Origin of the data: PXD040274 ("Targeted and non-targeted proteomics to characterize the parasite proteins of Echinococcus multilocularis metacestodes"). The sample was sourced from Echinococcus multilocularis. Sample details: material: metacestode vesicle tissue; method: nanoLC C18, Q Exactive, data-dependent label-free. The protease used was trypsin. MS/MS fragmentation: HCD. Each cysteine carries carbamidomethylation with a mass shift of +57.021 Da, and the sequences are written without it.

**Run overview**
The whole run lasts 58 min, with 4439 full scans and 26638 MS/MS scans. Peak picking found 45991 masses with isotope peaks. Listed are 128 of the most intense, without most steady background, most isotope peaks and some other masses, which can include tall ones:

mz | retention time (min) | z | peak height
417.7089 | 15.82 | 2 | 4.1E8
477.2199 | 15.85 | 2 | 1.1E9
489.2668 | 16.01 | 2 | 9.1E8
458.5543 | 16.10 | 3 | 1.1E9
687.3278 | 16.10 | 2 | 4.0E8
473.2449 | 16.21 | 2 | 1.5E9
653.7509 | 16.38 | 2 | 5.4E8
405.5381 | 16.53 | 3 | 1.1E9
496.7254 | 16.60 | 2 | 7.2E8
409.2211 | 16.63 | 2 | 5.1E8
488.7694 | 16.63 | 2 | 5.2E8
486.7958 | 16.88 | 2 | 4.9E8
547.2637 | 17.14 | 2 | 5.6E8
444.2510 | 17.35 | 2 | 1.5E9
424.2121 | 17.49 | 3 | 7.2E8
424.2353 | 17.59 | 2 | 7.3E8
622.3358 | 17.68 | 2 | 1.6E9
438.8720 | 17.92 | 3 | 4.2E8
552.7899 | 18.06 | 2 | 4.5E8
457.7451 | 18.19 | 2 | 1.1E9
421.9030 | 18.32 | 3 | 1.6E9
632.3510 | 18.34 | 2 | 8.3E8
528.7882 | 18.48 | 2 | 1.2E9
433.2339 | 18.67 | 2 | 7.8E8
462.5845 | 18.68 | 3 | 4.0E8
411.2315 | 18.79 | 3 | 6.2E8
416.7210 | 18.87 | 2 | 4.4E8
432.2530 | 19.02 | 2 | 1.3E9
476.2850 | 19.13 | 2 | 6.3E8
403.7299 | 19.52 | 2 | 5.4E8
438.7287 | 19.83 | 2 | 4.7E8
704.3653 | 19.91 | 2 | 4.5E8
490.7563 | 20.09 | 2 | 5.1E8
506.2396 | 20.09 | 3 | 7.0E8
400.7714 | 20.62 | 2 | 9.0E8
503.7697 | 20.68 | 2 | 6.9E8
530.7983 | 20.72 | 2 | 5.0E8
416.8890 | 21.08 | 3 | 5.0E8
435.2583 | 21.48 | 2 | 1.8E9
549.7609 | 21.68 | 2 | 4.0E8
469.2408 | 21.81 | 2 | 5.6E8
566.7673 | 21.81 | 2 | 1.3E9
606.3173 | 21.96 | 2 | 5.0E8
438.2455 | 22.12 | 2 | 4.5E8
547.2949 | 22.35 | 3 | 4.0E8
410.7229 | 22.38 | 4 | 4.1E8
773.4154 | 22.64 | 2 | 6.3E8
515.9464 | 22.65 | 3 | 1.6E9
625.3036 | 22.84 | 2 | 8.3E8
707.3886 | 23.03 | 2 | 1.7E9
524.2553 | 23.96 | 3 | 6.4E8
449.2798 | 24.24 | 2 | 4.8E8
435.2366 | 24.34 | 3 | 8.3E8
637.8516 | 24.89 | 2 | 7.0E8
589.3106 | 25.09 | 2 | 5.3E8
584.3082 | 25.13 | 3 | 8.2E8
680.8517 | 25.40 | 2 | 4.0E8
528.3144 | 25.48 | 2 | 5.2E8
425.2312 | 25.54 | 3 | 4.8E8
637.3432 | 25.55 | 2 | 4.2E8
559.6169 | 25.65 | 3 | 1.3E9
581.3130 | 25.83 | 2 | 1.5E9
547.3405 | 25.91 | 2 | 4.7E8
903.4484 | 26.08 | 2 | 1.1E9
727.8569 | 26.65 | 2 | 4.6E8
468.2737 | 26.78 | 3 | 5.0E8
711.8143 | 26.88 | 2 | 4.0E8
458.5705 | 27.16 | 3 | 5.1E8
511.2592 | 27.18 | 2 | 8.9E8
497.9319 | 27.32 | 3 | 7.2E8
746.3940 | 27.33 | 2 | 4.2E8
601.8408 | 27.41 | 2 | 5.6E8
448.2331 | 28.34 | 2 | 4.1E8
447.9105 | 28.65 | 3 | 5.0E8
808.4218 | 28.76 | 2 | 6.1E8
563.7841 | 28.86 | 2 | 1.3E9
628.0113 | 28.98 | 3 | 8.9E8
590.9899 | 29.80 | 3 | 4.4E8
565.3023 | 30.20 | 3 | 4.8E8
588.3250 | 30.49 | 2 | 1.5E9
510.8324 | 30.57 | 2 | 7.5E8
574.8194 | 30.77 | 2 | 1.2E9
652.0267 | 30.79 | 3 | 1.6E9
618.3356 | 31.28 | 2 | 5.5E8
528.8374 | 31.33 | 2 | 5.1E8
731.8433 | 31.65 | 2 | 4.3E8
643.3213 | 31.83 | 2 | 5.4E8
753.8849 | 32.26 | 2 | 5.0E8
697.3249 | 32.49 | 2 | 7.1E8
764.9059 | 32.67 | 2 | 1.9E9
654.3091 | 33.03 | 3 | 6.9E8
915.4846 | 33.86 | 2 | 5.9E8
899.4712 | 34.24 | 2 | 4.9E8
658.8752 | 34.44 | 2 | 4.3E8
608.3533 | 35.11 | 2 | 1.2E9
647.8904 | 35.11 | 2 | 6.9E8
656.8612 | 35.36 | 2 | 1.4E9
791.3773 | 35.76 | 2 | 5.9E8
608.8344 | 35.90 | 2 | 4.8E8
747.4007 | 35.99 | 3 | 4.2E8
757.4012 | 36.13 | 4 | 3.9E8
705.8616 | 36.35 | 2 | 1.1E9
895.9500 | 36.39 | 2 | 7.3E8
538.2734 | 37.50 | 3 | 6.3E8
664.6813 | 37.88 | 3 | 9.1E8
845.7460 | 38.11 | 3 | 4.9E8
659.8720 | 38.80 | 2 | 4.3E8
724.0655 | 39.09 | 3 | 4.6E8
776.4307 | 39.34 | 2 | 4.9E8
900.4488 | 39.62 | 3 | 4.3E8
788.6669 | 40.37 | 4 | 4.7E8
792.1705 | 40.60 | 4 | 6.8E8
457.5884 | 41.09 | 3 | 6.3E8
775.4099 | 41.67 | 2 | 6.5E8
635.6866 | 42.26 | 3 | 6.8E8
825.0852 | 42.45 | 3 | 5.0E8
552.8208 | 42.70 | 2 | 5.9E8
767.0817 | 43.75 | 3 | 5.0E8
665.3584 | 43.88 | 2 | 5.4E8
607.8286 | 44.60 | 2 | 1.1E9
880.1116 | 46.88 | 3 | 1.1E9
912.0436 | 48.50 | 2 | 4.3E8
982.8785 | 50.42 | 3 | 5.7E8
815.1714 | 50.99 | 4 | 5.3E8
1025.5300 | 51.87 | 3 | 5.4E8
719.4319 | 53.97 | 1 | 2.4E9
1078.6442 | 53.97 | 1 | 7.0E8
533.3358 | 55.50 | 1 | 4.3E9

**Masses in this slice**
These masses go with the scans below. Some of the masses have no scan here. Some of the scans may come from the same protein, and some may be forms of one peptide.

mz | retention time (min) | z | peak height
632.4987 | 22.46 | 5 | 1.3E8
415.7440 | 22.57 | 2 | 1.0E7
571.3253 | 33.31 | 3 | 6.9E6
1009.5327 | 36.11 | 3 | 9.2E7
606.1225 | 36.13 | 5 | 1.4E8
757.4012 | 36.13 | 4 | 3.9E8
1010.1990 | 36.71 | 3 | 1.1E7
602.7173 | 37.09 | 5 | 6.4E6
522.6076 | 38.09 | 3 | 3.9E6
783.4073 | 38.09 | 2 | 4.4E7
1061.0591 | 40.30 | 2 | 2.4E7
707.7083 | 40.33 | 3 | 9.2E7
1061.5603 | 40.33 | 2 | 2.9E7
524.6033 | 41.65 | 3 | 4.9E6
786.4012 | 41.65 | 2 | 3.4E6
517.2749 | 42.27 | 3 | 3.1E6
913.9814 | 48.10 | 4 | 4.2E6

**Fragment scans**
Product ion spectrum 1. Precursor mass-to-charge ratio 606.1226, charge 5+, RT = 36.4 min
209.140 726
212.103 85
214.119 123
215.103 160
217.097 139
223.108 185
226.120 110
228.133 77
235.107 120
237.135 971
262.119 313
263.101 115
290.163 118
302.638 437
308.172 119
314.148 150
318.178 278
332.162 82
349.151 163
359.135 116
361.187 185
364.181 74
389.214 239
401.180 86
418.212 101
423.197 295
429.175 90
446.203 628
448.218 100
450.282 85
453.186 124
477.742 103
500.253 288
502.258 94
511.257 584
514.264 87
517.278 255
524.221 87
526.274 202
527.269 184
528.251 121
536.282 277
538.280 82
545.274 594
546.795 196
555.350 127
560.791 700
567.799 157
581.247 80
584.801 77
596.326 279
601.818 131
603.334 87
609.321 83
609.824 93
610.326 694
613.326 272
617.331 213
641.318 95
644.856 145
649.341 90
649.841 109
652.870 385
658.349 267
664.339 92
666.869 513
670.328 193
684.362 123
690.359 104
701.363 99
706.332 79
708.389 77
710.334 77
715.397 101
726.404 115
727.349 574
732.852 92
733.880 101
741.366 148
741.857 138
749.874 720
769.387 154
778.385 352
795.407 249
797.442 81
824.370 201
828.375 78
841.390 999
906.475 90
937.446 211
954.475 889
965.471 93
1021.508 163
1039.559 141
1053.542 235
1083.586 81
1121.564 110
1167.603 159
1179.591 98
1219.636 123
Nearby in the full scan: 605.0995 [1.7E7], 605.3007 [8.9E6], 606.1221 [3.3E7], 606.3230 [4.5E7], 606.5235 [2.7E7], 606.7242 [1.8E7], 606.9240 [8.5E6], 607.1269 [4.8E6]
Call: HVADLAGNKDVVLPVPSFNVLNGGSHAGNK (prob. 0.99)
From: Enolase (EmuJ_000514200, A0A068Y6F2)
Marked peaks:
209.140,a2
212.103,b4 2+
214.119,int NV
215.103,int DV
217.097,int SF-H2O
228.133,int LN
235.107,int SF
237.135,b2
262.119,int FN
290.163,b3-H2O
308.172,b3
314.148,int PSF-H2O
318.178,y3
332.162,int PSF
349.151,int SFN
361.187,int FNV
364.181,y8 2+
389.214,y4
423.197,b4
446.203,int PSFN
448.218,int SFNV
477.742,y10 2+
500.253,y15 3+
511.257,b10 2+
526.274,y5
536.282,b5
545.274,int PSFNV
560.791,b11 2+
601.818,b12-NH3 2+
610.326,b12 2+
658.349,b13-NH3 2+
664.339,b7
666.869,b13 2+
670.328,y7
715.397,b14 2+
727.349,y8
741.366,y15-NH3 2+
749.874,y15 2+
778.385,b8
824.370,y9-NH3
841.390,y9
906.475,b9
937.446,y10-NH3
954.475,y10
1021.508,b10
1053.542,y11
1219.636,b12

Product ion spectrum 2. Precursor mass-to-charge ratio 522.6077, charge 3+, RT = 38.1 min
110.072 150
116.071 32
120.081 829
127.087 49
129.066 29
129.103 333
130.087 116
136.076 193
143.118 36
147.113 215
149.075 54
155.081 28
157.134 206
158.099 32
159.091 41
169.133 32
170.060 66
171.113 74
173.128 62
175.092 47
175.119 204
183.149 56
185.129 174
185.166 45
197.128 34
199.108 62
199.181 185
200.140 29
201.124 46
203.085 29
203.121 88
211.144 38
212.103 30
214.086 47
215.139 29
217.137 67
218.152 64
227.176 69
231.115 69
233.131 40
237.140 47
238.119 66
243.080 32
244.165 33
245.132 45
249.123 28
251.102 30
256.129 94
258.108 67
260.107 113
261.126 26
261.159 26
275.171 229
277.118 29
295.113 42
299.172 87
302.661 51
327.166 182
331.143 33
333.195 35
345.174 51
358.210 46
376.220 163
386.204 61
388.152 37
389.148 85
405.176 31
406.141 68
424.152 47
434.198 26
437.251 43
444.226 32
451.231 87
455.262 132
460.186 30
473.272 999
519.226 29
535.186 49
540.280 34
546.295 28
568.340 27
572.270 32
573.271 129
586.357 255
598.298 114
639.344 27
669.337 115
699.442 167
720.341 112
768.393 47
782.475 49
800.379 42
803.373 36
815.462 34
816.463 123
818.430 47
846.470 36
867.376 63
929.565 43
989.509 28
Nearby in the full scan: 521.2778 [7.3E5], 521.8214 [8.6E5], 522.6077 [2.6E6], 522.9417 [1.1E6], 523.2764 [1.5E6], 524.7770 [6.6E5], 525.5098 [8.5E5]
Call: LAMQEFM(+15.99)ILPTGAK (prob. 0.99)
From: Enolase (EmuJ_000514200, A0A068Y6F2)
Marked peaks:
120.081,Imm-F
129.066,int GA
129.103,y1-H2O
130.087,y1-NH3
147.113,y1
157.134,a2
171.113,int PT-CO
183.149,int LP-CO
185.129,b2
199.108,int PT
199.181,int IL-CO
200.140,y2-H2O
201.124,y2-NH3
203.085,int AM
211.144,int LP
218.152,y2
227.176,int IL
233.131,int M(+15.99)I-CO
237.140,y5 2+
238.119,int PTG-H2O
249.123,int EF-CO
256.129,int PTG
258.108,int QE
260.107,int MQ
261.126,int M(+15.99)I
275.171,y3
277.118,int EF
295.113,int FM(+15.99)
327.166,int PTGA
331.143,int AMQ
358.210,y4-H2O
376.220,y4
389.148,int MQE
405.176,int QEF
406.141,int EFM(+15.99)-H2O
424.152,int EFM(+15.99)
444.226,b4
455.262,y5-H2O
460.186,int AMQE
473.272,y5
568.340,y6-H2O
573.271,b5
586.357,y6
699.442,y7
720.341,b6
782.475,y8-CH4SO
803.373,b7-CH4SO
846.470,y8
867.376,b7

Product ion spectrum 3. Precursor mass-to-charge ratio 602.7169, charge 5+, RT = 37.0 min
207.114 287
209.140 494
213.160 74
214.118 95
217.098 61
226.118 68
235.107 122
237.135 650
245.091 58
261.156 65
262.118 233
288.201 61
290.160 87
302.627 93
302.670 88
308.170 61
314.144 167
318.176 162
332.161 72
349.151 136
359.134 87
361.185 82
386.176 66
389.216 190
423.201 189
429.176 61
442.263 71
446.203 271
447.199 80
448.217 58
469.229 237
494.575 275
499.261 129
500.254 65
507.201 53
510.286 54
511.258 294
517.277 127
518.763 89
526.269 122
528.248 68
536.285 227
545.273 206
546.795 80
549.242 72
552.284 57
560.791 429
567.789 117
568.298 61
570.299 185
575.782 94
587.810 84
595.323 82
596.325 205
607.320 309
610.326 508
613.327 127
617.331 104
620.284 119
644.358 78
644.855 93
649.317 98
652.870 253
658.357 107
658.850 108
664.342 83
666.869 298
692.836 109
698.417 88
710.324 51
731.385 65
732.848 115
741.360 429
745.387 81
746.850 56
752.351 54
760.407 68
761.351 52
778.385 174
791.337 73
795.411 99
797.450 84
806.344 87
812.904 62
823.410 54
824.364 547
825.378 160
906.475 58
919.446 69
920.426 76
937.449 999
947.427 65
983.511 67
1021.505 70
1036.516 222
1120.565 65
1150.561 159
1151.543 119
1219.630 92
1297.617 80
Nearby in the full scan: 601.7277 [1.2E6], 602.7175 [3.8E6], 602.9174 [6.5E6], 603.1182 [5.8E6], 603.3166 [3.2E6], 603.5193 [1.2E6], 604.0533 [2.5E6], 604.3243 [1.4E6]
Compared with scan 1, this peptide measures about 17.03 Da lighter. Recurring here: scan 1's b10 2+, b11 2+, b12, b12 2+, b13 2+, y3, y4 and y5. Moved by the same mass, divided by the ion's charge: that scan's y9 to 824.364, y10 to 937.449, y10 2+ to 469.229, y11 to 1036.516, y15 2+ to 741.360.
Call: HVADLAGNKDVVLPVPSFNVLN(-17.03)GGSHAGNK (prob. 0.50)
From: Enolase (EmuJ_000514200, A0A068Y6F2), if the peptide is right
Marked peaks:
207.114,int SF-CO
209.140,a2
213.160,int VL
214.118,int NV
217.098,int SF-H2O
235.107,int SF
237.135,b2
261.156,y2
262.118,int FN
290.160,b3-H2O
308.170,b3
318.176,y3
332.161,int PSF
349.151,int SFN
361.185,int FNV
389.216,y4
423.201,b4
442.263,int KDVV
446.203,int PSFN
448.217,int SFNV
469.229,y10 2+
494.575,y15 3+
510.286,b15 3+
511.258,b10 2+
518.763,y11 2+
526.269,y5
536.285,b5
545.273,int PSFNV
552.284,b11-NH3 2+
560.791,b11 2+
575.782,y12 2+
607.320,b6
610.326,b12 2+
649.317,y13 2+
658.357,b13-NH3 2+
664.342,b7
666.869,b13 2+
692.836,y14 2+
710.324,y8-NH3
732.848,y15-NH3 2+
741.360,y15 2+
761.351,b8-NH3
778.385,b8
806.344,y9-H2O
824.364,y9
906.475,b9
919.446,y10-H2O
920.426,y10-NH3
937.449,y10
1021.505,b10
1036.516,y11
1120.565,b11
1150.561,y12
1219.630,b12
1297.617,y13

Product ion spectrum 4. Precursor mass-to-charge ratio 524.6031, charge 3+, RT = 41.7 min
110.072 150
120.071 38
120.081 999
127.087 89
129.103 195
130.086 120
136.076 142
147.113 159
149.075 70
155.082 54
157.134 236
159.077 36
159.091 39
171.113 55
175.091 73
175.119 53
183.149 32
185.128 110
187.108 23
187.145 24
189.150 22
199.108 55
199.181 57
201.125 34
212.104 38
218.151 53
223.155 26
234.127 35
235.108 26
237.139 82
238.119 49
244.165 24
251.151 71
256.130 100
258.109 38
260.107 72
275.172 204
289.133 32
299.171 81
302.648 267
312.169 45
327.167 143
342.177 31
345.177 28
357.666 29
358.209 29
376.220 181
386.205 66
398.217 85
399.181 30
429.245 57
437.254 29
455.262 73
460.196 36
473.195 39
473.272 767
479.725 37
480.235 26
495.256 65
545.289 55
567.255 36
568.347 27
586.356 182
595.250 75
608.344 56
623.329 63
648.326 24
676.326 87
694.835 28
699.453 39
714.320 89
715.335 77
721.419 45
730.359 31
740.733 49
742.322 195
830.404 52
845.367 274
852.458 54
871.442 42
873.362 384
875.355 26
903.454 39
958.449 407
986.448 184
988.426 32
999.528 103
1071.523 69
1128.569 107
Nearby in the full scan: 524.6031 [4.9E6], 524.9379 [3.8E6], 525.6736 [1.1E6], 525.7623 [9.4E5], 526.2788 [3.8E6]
Compared with scan 2, the neutral mass is about 5.99 Da heavier. The peaks in common include scan 2's b2, y1, y2, y3, y4, y5, y5 2+ and y6. Shifted by that mass: scan 2's b7 to 873.362.
Call: LAMQEFMILPTGAK plus a sodium ion in place of a proton (+21.982 Da), site not determined (prob. 0.90)
From: Enolase (EmuJ_000514200, A0A068Y6F2)
Marked peaks:
120.081,Imm-F
129.103,y1-H2O
130.086,y1-NH3
147.113,y1
157.134,a2
159.077,int TG
171.113,int PT-CO
185.128,b2
199.108,int PT
201.125,y2-NH3
218.151,y2
237.139,y5 2+
238.119,int PTG-H2O
256.130,int PTG
260.107,int MQ
275.172,y3
327.167,int PTGA
358.209,y4-H2O
376.220,y4
455.262,y5-H2O
473.272,y5
567.255,a5
568.347,y6-H2O
586.356,y6
595.250,b5
742.322,b6
845.367,a7
873.362,b7
958.449,a8
986.448,b8
1128.569,y10

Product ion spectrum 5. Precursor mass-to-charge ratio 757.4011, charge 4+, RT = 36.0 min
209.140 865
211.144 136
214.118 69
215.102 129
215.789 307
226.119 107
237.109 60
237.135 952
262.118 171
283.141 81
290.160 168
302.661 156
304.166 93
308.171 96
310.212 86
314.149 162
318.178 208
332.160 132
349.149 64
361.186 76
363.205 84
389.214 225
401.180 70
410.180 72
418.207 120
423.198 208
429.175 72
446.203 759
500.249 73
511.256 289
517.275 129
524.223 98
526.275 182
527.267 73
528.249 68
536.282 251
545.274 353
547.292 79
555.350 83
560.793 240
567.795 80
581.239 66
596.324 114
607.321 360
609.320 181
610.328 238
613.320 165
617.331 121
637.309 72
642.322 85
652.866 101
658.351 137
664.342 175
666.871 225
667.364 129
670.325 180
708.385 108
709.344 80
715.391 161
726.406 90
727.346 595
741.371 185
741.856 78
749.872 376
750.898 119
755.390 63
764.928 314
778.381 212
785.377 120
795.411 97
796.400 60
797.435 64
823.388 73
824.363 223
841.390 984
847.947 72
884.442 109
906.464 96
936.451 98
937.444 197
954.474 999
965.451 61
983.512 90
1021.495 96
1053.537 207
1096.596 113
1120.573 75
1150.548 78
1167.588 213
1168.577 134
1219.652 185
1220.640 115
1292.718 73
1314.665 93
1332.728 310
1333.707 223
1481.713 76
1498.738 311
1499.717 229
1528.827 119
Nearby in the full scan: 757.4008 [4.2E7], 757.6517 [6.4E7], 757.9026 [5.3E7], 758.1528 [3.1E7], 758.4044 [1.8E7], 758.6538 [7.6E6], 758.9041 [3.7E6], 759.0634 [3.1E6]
The same neutral mass as scan 1, at another charge and at about the same time. The peaks in common include that scan's y5, y7, y8, y9, y10, y11, y15 2+ and y15 3+.
Call: HVADLAGNKDVVLPVPSFNVLNGGSHAGNK (prob. 0.99)
From: Enolase (EmuJ_000514200, A0A068Y6F2)
Marked peaks:
209.140,a2
211.144,int LP
214.118,int NV
215.102,int DV
237.135,b2
262.118,int FN
290.160,b3-H2O
304.166,b6 2+
308.171,b3
310.212,int VLP
314.149,int PSF-H2O
318.178,y3
332.160,int PSF
349.149,int SFN
361.186,int FNV
389.214,y4
423.198,b4
446.203,int PSFN
500.249,y15 3+
511.256,b10 2+
526.275,y5
527.267,y11 2+
536.282,b5
545.274,int PSFNV
560.793,b11 2+
607.321,b6
610.328,b12 2+
642.322,int PVPSFN
658.351,b13-NH3 2+
664.342,b7
666.871,b13 2+
670.325,y7
709.344,y8-H2O
715.391,b14 2+
727.346,y8
741.371,y15-NH3 2+
749.872,y15 2+
764.928,b15 2+
778.381,b8
823.388,y9-H2O
824.363,y9-NH3
841.390,y9
847.947,y17 2+
906.464,b9
936.451,y10-H2O
937.444,y10-NH3
954.474,y10
1021.495,b10
1053.537,y11
1120.573,b11
1150.548,y12-NH3
1167.588,y12
1219.652,b12
1314.665,y13
1332.728,b13
1481.713,y15-NH3
1498.738,y15
1528.827,b15

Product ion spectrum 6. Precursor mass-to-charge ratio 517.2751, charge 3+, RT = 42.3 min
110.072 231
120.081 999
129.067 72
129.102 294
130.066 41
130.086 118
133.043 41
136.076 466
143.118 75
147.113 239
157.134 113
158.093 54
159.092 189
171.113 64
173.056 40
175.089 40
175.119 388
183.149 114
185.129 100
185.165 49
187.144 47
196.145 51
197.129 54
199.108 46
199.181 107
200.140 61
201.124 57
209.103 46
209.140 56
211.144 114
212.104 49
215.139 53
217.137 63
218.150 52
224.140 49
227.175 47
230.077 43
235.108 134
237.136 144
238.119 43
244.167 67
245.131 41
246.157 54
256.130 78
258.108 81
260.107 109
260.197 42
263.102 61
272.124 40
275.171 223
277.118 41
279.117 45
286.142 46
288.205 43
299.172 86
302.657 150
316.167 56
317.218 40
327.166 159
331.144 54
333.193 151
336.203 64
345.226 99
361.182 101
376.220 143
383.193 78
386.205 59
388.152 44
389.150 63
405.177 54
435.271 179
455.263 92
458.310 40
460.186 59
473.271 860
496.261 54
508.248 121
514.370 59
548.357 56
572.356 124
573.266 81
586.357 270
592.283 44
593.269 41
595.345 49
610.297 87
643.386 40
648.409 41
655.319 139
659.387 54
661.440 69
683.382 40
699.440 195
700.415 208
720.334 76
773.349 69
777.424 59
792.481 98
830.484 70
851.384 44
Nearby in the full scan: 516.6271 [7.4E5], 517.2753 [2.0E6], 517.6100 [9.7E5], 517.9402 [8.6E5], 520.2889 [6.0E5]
Compared with scan 2, the neutral mass is about 16.00 Da lighter. Recurring here: scan 2's y1, y2, y3, y4, y5, y5 2+, y6 and y7. Shifted by that mass: scan 2's b7 to 851.384, y8 to 830.484.
Call: LAMQEFMILPTGAK (prob. 0.99)
From: Enolase (EmuJ_000514200, A0A068Y6F2)
Marked peaks:
120.081,Imm-F
129.102,y1-H2O
130.086,y1-NH3
147.113,y1
157.134,a2
185.129,b2
200.140,y2-H2O
201.124,y2-NH3
218.150,y2
237.136,y5 2+
238.119,int PTG-H2O
256.130,int PTG
275.171,y3
316.167,b3
327.166,int PTGA
331.144,int AMQ
376.220,y4
389.150,int MQE
405.177,int QEF
455.263,y5-H2O
460.186,int AMQE
473.271,y5
573.266,b5
586.357,y6
699.440,y7
720.334,b6
830.484,y8
851.384,b7

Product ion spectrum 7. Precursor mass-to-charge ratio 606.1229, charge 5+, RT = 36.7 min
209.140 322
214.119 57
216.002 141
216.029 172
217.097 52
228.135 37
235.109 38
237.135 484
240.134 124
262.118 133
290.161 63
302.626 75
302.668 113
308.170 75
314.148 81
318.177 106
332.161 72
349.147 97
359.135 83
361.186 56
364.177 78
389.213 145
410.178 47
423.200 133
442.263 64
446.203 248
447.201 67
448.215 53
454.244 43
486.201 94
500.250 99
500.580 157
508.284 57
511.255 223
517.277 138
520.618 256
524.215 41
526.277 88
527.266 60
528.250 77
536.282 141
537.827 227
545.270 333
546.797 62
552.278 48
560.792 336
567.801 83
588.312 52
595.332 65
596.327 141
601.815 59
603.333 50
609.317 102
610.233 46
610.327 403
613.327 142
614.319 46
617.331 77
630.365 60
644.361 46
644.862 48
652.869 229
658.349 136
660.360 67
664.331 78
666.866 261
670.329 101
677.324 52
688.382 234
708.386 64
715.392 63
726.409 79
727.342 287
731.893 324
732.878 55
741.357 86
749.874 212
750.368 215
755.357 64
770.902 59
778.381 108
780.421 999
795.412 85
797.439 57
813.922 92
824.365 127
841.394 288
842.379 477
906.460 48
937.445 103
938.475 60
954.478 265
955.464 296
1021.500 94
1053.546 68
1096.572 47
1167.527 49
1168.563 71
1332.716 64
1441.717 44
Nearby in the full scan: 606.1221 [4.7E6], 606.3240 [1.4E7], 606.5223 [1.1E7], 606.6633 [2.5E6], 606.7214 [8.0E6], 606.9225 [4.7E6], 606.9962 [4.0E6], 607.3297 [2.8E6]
The same precursor as scan 1 and at about the same time. The peaks in common include scan 1's y7, y8, y8 2+, y9, y10, y11, y15 2+ and y15 3+.
Call: HVADLAGNKDVVLPVPSFNVLNGGSHAGNK (prob. 0.99)
From: Enolase (EmuJ_000514200, A0A068Y6F2)
Marked peaks:
209.140,a2
237.135,b2
290.161,b3-H2O
308.170,b3
314.148,int PSF-H2O
318.177,y3
332.161,int PSF
349.147,int SFN
361.186,int FNV
364.177,y8 2+
389.213,y4
423.200,b4
442.263,int KDVV
446.203,int PSFN
448.215,int SFNV
500.250,y15 3+
500.580,y15 3+ iso1
508.284,a5
511.255,b10 2+
526.277,y5
527.266,y11 2+
536.282,b5
545.270,int PSFNV
552.278,b11-NH3 2+
560.792,b11 2+
601.815,b12-NH3 2+
610.327,b12 2+
658.349,b13-NH3 2+
664.331,b7
666.866,b13 2+
670.329,y7
715.392,b14 2+
727.342,y8
741.357,y15-NH3 2+
749.874,y15 2+
778.381,b8
824.365,y9-NH3
841.394,y9
937.445,y10-NH3
954.478,y10
1021.500,b10
1053.546,y11
1332.716,b13

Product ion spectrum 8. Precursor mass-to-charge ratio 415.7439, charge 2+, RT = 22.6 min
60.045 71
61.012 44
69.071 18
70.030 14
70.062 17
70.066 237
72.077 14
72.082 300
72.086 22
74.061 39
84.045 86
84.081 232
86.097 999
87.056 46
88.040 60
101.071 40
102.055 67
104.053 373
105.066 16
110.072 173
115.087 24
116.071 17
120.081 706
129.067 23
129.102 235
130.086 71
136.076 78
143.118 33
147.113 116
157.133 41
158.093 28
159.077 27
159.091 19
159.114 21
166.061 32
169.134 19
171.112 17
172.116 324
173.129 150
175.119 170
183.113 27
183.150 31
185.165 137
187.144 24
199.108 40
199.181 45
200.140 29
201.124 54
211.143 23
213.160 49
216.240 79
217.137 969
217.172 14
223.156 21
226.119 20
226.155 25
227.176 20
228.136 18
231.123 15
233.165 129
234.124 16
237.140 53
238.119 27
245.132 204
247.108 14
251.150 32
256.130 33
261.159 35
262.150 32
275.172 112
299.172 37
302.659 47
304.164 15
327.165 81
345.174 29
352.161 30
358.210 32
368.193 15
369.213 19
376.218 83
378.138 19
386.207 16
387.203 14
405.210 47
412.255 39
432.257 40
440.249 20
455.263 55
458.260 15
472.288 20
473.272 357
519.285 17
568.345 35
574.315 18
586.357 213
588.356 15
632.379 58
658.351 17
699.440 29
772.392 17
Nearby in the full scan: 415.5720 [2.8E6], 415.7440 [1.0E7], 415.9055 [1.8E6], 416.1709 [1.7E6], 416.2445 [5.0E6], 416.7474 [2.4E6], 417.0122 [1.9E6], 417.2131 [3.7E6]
Relative to scan 6, the neutral mass is about 719.33 Da lighter. Recurring here: scan 6's y1, y3, y4, y5, y5 2+, y6 and y7.
Call: MILPTGAK (prob. 0.99)
From: Enolase (EmuJ_000514200, A0A068Y6F2)
Marked peaks:
70.066,Imm-P
74.061,Imm-T
84.081,Imm-K-NH3
86.097,Imm-L/I
101.071,int GA-CO
104.053,Imm-M
129.067,int GA
129.102,y1-H2O
130.086,y1-NH3
147.113,y1
159.077,int TG
171.112,int PT-CO
183.150,int LP-CO
199.108,int PT
199.181,int IL-CO
200.140,y2-H2O
201.124,y2-NH3
211.143,int LP
217.137,a2
227.176,int IL
228.136,y5-H2O 2+
237.140,y5 2+
238.119,int PTG-H2O
245.132,b2
256.130,int PTG
275.172,y3
327.165,int PTGA
358.210,y4-H2O
369.213,int LPTG
376.218,y4
473.272,y5
568.345,y6-H2O
586.357,y6
699.440,y7

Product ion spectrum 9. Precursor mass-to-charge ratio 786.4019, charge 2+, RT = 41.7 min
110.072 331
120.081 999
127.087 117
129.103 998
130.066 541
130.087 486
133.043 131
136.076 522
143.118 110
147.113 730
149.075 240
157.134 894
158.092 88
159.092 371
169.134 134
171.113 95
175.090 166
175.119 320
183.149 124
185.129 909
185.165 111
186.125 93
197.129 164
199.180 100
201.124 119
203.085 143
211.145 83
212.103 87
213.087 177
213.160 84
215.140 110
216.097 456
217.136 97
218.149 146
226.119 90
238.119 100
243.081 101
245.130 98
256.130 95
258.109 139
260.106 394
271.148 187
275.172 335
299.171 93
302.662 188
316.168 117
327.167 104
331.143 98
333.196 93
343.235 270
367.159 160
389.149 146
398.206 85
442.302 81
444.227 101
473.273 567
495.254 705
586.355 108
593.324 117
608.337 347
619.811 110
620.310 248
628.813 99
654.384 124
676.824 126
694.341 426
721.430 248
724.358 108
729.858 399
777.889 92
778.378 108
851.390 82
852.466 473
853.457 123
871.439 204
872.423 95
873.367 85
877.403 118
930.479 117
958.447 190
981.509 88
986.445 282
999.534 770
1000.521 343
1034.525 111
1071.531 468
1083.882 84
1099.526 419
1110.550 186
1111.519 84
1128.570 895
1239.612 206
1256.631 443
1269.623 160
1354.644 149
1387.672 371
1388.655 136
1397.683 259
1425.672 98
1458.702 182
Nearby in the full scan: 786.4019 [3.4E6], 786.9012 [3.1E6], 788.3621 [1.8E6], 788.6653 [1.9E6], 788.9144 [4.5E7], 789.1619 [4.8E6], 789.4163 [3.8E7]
Same neutral mass and time as scan 4, whose b2, b7, b8, y2, y3, y5, y6 and y10 are here too. So it is probably the same peptide, although on its own this scan gives no match.
Call: no reliable match

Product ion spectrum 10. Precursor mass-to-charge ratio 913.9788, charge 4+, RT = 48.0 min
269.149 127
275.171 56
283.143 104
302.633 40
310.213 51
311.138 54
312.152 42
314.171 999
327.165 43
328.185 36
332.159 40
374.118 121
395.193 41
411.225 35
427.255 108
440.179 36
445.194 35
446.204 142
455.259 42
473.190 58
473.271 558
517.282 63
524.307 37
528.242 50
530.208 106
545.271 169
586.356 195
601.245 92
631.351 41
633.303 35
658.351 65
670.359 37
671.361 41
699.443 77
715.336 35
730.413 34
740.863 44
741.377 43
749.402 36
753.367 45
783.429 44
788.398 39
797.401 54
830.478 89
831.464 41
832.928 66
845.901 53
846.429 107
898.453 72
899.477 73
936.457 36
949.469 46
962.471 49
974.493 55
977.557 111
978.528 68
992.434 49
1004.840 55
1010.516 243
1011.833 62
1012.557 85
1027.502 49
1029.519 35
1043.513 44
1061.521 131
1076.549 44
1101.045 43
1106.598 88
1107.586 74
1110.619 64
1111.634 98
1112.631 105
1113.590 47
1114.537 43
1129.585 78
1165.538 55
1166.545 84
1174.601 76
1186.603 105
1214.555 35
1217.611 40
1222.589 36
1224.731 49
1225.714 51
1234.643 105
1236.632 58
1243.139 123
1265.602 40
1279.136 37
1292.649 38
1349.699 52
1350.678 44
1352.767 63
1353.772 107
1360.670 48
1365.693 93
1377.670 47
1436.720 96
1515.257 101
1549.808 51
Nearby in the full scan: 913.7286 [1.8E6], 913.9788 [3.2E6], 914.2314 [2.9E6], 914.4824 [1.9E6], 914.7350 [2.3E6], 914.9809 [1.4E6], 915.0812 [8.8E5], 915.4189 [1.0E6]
Call: DVVLPVPSFNVLNGGSHAGNKLAMQEFMILPTGAK with an M+1 precursor (prob. 0.70); alternatively DVVLPVPSFN(+0.98)VLNGGSHAGNKLAMQEFMILPTGAK (prob. 0.25)
From: Enolase (EmuJ_000514200, A0A068Y6F2)
Marked peaks (first sequence):
275.171,y3
310.213,int VLP
314.171,b3
327.165,int PTGA
332.159,int PSF
427.255,b4
446.204,int PSFN
455.259,y5-H2O
473.271,y5
524.307,b5
545.271,int PSFNV
586.356,y6
699.443,y7
830.478,y8
977.557,y9
1010.516,y29 3+
1101.045,y21 2+
1106.598,y10
1113.590,y32 3+
1129.585,y22 2+
1186.603,y23 2+
1217.611,y11-NH3
1234.643,y11
1243.139,y24 2+
1292.649,y25 2+
1349.699,y26 2+
1365.693,y12
1436.720,y13
1515.257,y29 2+
1549.808,y14

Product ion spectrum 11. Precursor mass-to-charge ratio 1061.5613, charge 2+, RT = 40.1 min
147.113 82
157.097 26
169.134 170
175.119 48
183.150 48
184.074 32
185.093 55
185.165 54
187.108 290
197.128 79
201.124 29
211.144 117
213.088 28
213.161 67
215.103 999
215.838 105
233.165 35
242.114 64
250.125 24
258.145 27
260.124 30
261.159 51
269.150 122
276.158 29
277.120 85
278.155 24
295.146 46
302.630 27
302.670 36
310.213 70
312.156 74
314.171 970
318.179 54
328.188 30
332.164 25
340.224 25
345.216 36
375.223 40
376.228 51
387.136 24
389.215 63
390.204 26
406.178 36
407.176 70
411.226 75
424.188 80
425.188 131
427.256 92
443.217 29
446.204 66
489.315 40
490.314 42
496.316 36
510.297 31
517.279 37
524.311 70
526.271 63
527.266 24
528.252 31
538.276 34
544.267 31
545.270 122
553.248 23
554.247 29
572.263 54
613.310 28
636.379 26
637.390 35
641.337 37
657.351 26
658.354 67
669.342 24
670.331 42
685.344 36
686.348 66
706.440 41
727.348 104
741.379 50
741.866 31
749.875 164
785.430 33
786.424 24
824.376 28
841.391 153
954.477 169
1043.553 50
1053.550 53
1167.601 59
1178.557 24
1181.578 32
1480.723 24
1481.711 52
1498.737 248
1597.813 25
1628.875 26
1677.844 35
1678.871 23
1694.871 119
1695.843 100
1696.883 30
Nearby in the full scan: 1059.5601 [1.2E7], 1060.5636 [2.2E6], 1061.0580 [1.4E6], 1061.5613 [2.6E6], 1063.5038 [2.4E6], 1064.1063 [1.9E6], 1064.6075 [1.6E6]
Call: DVVLPVPSFNVLNGGSHAGNK with an M+1 precursor (prob. 0.99)
From: Enolase (EmuJ_000514200, A0A068Y6F2)
Marked peaks:
147.113,y1
157.097,int PS-CO
169.134,int PV-CO
183.150,int LP-CO
185.093,int PS
185.165,int VL-CO
187.108,a2
197.128,int PV
211.144,int LP
213.161,int VL
215.103,b2
261.159,y2
310.213,int VLP
314.171,b3
318.179,y3
332.164,int PSF
389.215,y4
427.256,b4
446.204,int PSFN
496.316,a5
524.311,b5
526.271,y5
527.266,y11 2+
545.270,int PSFNV
613.310,y6
658.354,int PSFNVL
670.331,y7
727.348,y8
749.875,y15 2+
824.376,y9-NH3
841.391,y9
954.477,y10
1053.550,y11
1167.601,y12
1480.723,y15-H2O
1481.711,y15-NH3
1498.737,y15
1597.813,y16
1677.844,y17-NH3
1694.871,y17

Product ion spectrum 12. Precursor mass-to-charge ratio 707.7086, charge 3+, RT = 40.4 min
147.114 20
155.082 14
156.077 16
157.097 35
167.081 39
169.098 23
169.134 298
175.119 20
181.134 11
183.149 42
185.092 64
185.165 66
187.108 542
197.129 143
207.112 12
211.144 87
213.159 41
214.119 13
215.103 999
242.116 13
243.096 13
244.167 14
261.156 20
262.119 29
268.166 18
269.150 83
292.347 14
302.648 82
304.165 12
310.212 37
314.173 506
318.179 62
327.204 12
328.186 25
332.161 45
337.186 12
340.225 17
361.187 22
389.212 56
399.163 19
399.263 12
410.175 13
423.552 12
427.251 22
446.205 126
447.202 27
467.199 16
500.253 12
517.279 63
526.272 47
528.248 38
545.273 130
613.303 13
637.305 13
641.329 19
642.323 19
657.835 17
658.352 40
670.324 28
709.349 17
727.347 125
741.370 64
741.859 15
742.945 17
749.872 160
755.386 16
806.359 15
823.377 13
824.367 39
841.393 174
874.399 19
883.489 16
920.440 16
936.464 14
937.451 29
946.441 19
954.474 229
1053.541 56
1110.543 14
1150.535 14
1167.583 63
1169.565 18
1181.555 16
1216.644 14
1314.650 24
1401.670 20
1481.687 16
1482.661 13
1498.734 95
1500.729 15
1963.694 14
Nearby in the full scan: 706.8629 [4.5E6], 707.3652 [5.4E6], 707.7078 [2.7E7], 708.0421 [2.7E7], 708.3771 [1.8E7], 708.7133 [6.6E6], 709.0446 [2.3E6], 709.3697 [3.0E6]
Against scan 5, this peptide measures about 905.47 Da lighter. Shared peaks include that scan's y8, y9, y10, y11, y12, y13, y15 and y15 2+. Moved by the same mass: that scan's b11 to 215.103 (b2 here), b12 to 314.173 (b3 here), b13 to 427.251 (b4 here).
Call: DVVLPVPSFNVLNGGSHAGNK (prob. 0.99)
From: Enolase (EmuJ_000514200, A0A068Y6F2)
Marked peaks:
147.114,y1
157.097,int PS-CO
167.081,int PS-H2O
169.134,int PV-CO
183.149,int LP-CO
185.092,int PS
185.165,int VL-CO
187.108,a2
197.129,int PV
211.144,int LP
213.159,int VL
214.119,int NV
215.103,b2
261.156,y2
262.119,int FN
310.212,int VLP
314.173,b3
318.179,y3
327.204,int NVL
332.161,int PSF
361.187,int FNV
389.212,y4
399.263,a4
427.251,b4
446.205,int PSFN
526.272,y5
545.273,int PSFNV
613.303,y6
642.323,int PVPSFN
657.835,y13 2+
658.352,int PSFNVL
670.324,y7
727.347,y8
741.370,y15-NH3 2+
749.872,y15 2+
823.377,y9-H2O
824.367,y9-NH3
841.393,y9
936.464,y10-H2O
937.451,y10-NH3
954.474,y10
1053.541,y11
1167.583,y12
1314.650,y13
1401.670,y14
1498.734,y15

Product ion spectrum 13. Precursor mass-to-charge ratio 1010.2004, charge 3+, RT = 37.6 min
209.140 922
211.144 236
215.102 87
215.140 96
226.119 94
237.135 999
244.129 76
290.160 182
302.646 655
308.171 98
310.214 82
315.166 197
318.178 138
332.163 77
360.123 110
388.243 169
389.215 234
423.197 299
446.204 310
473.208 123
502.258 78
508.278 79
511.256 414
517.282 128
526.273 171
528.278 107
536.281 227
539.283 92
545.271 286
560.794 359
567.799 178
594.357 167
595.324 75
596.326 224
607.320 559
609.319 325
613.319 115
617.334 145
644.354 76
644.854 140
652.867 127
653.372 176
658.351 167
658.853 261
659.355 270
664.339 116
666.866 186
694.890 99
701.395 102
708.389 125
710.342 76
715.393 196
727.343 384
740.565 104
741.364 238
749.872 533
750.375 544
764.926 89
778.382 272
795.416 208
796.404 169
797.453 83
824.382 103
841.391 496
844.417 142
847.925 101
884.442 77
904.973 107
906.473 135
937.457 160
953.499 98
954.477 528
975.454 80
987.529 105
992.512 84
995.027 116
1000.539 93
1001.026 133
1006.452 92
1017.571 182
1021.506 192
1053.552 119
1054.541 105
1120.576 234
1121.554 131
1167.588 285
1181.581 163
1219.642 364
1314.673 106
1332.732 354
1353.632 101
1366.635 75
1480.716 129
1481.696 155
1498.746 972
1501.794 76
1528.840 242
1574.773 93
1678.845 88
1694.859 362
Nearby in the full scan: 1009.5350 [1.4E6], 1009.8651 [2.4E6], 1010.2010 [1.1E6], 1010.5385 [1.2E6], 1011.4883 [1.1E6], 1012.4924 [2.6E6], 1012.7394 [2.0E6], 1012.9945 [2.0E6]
Call: HVADLAGNKDVVLPVPSFNVLNGGSHAGNK with an M+2 precursor (prob. 0.99)
From: Enolase (EmuJ_000514200, A0A068Y6F2)
Marked peaks:
209.140,a2
211.144,int LP
215.102,int DV
237.135,b2
244.129,y2-NH3
290.160,b3-H2O
308.171,b3
310.214,int VLP
318.178,y3
332.163,int PSF
389.215,y4
423.197,b4
446.204,int PSFN
502.258,b10-H2O 2+
511.256,b10 2+
526.273,y5
528.278,int PVPSF
536.281,b5
545.271,int PSFNV
560.794,b11 2+
607.320,b6
658.351,b13-NH3 2+
658.853,b13-NH3 2+ iso1
659.355,b13-NH3 2+ iso2
664.339,b7
666.866,b13 2+
715.393,b14 2+
727.343,y8
741.364,y15-NH3 2+
749.872,y15 2+
750.375,y15 2+ iso1
764.926,b15 2+
778.382,b8
841.391,y9
847.925,y17 2+
906.473,b9
937.457,y10-NH3
954.477,y10
987.529,b19 2+
995.027,y20-NH3 2+
1021.506,b10
1053.552,y11
1120.576,b11
1167.588,y12
1219.642,b12
1314.673,y13
1332.732,b13
1480.716,y15-H2O
1481.696,y15-NH3
1498.746,y15
1528.840,b15
1694.859,y17

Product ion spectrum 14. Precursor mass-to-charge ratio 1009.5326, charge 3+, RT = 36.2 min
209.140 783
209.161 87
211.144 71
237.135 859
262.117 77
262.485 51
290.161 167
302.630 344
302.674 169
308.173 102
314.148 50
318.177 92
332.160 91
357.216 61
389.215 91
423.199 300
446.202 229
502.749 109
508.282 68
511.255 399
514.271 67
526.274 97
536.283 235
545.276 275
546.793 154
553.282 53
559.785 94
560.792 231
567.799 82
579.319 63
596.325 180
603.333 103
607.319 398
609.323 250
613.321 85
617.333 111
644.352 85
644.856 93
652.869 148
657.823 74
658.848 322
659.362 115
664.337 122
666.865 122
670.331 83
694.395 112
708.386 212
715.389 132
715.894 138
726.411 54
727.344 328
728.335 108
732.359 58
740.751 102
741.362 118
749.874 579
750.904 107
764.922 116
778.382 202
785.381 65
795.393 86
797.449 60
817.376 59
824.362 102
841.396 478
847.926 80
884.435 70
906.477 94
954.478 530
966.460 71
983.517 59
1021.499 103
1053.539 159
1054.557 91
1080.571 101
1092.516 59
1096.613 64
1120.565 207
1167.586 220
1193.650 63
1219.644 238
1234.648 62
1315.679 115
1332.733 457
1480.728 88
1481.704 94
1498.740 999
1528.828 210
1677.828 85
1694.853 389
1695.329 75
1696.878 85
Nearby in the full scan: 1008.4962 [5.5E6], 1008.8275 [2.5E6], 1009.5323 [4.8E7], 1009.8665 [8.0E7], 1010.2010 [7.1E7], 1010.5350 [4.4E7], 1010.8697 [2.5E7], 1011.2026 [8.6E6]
Same neutral mass as scan 1, at another charge and at about the same time. Recurring here: that scan's y4, y5, y7, y8, y9, y10, y11 and y15 2+.
Call: HVADLAGNKDVVLPVPSFNVLNGGSHAGNK (prob. 0.99)
From: Enolase (EmuJ_000514200, A0A068Y6F2)
Marked peaks:
209.140,a2
211.144,int LP
237.135,b2
262.117,int FN
290.161,b3-H2O
308.173,b3
314.148,int PSF-H2O
318.177,y3
332.160,int PSF
389.215,y4
423.199,b4
446.202,int PSFN
502.749,b10-NH3 2+
511.255,b10 2+
526.274,y5
536.283,b5
560.792,b11 2+
607.319,b6
657.823,y13 2+
664.337,b7
666.865,b13 2+
670.331,y7
715.389,b14 2+
715.894,b14 2+ iso1
727.344,y8
741.362,y15-NH3 2+
749.874,y15 2+
764.922,b15 2+
778.382,b8
824.362,y9-NH3
841.396,y9
847.926,y17 2+
906.477,b9
954.478,y10
1021.499,b10
1053.539,y11
1120.565,b11
1167.586,y12
1219.644,b12
1315.679,b13-NH3
1332.733,b13
1480.728,y15-H2O
1481.704,y15-NH3
1498.740,y15
1528.828,b15
1677.828,y17-NH3
1694.853,y17

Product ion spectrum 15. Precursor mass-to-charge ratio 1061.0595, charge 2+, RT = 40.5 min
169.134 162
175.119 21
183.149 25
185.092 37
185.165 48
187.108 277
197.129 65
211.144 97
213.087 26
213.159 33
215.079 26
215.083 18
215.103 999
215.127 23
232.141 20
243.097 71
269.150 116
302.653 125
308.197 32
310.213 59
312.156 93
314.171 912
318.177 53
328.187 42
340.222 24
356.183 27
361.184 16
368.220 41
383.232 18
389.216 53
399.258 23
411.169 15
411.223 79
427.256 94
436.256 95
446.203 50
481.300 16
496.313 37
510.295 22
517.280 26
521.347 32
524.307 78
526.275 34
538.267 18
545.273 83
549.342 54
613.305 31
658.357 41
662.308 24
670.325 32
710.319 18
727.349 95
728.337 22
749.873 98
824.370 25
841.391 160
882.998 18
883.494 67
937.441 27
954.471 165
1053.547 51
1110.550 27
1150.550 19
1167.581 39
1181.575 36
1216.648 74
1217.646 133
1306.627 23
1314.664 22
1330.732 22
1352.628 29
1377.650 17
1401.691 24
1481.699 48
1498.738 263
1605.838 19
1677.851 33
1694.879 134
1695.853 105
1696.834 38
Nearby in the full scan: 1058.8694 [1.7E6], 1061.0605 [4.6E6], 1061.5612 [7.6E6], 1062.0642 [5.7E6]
The same neutral mass as scan 12, in a different charge state and at about the same time. The peaks in common include that scan's y9, y10, y11, y12, y13, y14, y15 and y15 2+.
Call: DVVLPVPSFNVLNGGSHAGNK (prob. 0.99)
From: Enolase (EmuJ_000514200, A0A068Y6F2)
Marked peaks:
169.134,int PV-CO
183.149,int LP-CO
185.092,int PS
185.165,int VL-CO
187.108,a2
197.129,int PV
211.144,int LP
213.159,int VL
215.103,b2
310.213,int VLP
314.171,b3
318.177,y3
389.216,y4
399.258,a4
427.256,b4
446.203,int PSFN
496.313,a5
524.307,b5
526.275,y5
545.273,int PSFNV
613.305,y6
658.357,int PSFNVL
670.325,y7
710.319,y8-NH3
727.349,y8
749.873,y15 2+
824.370,y9-NH3
841.391,y9
937.441,y10-NH3
954.471,y10
1053.547,y11
1150.550,y12-NH3
1167.581,y12
1314.664,y13
1401.691,y14
1481.699,y15-NH3
1498.738,y15
1677.851,y17-NH3
1694.879,y17

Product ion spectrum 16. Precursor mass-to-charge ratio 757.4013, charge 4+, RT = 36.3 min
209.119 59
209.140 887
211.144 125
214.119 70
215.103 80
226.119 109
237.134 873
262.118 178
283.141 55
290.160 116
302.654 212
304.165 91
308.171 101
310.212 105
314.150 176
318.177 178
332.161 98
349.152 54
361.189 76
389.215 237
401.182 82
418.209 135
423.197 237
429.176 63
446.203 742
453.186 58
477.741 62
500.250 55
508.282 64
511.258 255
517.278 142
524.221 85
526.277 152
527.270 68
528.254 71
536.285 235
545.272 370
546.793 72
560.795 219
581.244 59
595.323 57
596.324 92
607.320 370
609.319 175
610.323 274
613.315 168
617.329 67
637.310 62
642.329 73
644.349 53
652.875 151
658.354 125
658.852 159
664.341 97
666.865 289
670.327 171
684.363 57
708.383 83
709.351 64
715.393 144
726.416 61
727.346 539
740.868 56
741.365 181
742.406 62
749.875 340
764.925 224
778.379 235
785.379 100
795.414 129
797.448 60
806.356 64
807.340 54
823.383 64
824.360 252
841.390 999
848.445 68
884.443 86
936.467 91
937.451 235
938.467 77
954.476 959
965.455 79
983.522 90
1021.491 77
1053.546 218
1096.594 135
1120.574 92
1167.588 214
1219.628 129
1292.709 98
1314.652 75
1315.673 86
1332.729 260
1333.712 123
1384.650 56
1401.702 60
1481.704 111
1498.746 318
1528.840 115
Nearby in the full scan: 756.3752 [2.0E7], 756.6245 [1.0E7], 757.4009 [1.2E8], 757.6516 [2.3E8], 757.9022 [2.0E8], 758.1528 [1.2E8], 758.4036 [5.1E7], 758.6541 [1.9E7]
Same neutral mass as scan 14, in a different charge state and at about the same time. Shared peaks include that scan's y7, y8, y9, y10, y11, y12, y15 and y15 2+.
Call: HVADLAGNKDVVLPVPSFNVLNGGSHAGNK (prob. 0.99)
From: Enolase (EmuJ_000514200, A0A068Y6F2)
Marked peaks:
209.140,a2
211.144,int LP
214.119,int NV
215.103,int DV
237.134,b2
262.118,int FN
290.160,b3-H2O
304.165,b6 2+
308.171,b3
310.212,int VLP
314.150,int PSF-H2O
318.177,y3
332.161,int PSF
349.152,int SFN
361.189,int FNV
389.215,y4
423.197,b4
446.203,int PSFN
477.741,y10 2+
500.250,y15 3+
511.258,b10 2+
526.277,y5
527.270,y11 2+
536.285,b5
545.272,int PSFNV
560.795,b11 2+
607.320,b6
610.323,b12 2+
613.315,y6
642.329,int PVPSFN
658.354,b13-NH3 2+
658.852,b13-NH3 2+ iso1
664.341,b7
666.865,b13 2+
670.327,y7
715.393,b14 2+
727.346,y8
740.868,y15-H2O 2+
741.365,y15-NH3 2+
749.875,y15 2+
764.925,b15 2+
778.379,b8
823.383,y9-H2O
824.360,y9-NH3
841.390,y9
848.445,b17-NH3 2+
936.467,y10-H2O
937.451,y10-NH3
954.476,y10
1021.491,b10
1053.546,y11
1120.574,b11
1167.588,y12
1219.628,b12
1314.652,y13
1332.729,b13
1384.650,y14-NH3
1401.702,y14
1481.704,y15-NH3
1498.746,y15
1528.840,b15

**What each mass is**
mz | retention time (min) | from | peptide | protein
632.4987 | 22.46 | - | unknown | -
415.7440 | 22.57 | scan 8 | MILPTGAK | Enolase (A0A068Y6F2)
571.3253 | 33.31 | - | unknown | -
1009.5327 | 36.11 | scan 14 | HVADLAGNKDVVLPVPSFNVLNGGSHAGNK | Enolase (A0A068Y6F2)
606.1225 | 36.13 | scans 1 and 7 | HVADLAGNKDVVLPVPSFNVLNGGSHAGNK | Enolase (A0A068Y6F2)
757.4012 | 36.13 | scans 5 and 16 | HVADLAGNKDVVLPVPSFNVLNGGSHAGNK | Enolase (A0A068Y6F2)
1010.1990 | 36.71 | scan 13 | HVADLAGNKDVVLPVPSFNVLNGGSHAGNK with an M+2 precursor | Enolase (A0A068Y6F2)
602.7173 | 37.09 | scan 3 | HVADLAGNKDVVLPVPSFNVLN(-17.03)GGSHAGNK (uncertain) | Enolase (A0A068Y6F2), if the peptide is right
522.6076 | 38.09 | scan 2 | LAMQEFM(+15.99)ILPTGAK | Enolase (A0A068Y6F2)
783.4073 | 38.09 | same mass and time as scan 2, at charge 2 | LAMQEFM(+15.99)ILPTGAK | Enolase (A0A068Y6F2)
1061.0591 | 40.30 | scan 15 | DVVLPVPSFNVLNGGSHAGNK | Enolase (A0A068Y6F2)
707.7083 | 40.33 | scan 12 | DVVLPVPSFNVLNGGSHAGNK | Enolase (A0A068Y6F2)
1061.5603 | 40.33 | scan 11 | DVVLPVPSFNVLNGGSHAGNK with an M+1 precursor | Enolase (A0A068Y6F2)
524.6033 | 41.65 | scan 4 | LAMQEFMILPTGAK + a sodium ion in place of a proton (+21.982 Da) (site open) | Enolase (A0A068Y6F2)
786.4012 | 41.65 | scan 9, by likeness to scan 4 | LAMQEFMILPTGAK + a sodium ion in place of a proton (+21.982 Da) (site open) | Enolase (A0A068Y6F2)
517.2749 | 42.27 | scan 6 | LAMQEFMILPTGAK | Enolase (A0A068Y6F2)
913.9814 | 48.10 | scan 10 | DVVLPVPSFNVLNGGSHAGNKLAMQEFMILPTGAK with an M+1 precursor (uncertain) | Enolase (A0A068Y6F2)

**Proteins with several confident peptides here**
- Scans 1, 2, 4, 5, 6, 7, 8, 10, 11, 12, 13, 14, 15 and 16: 5 peptides of Enolase (EmuJ_000514200, A0A068Y6F2). These scans cover residues 133-176 of its 433 residues. Scan 3 may belong here too.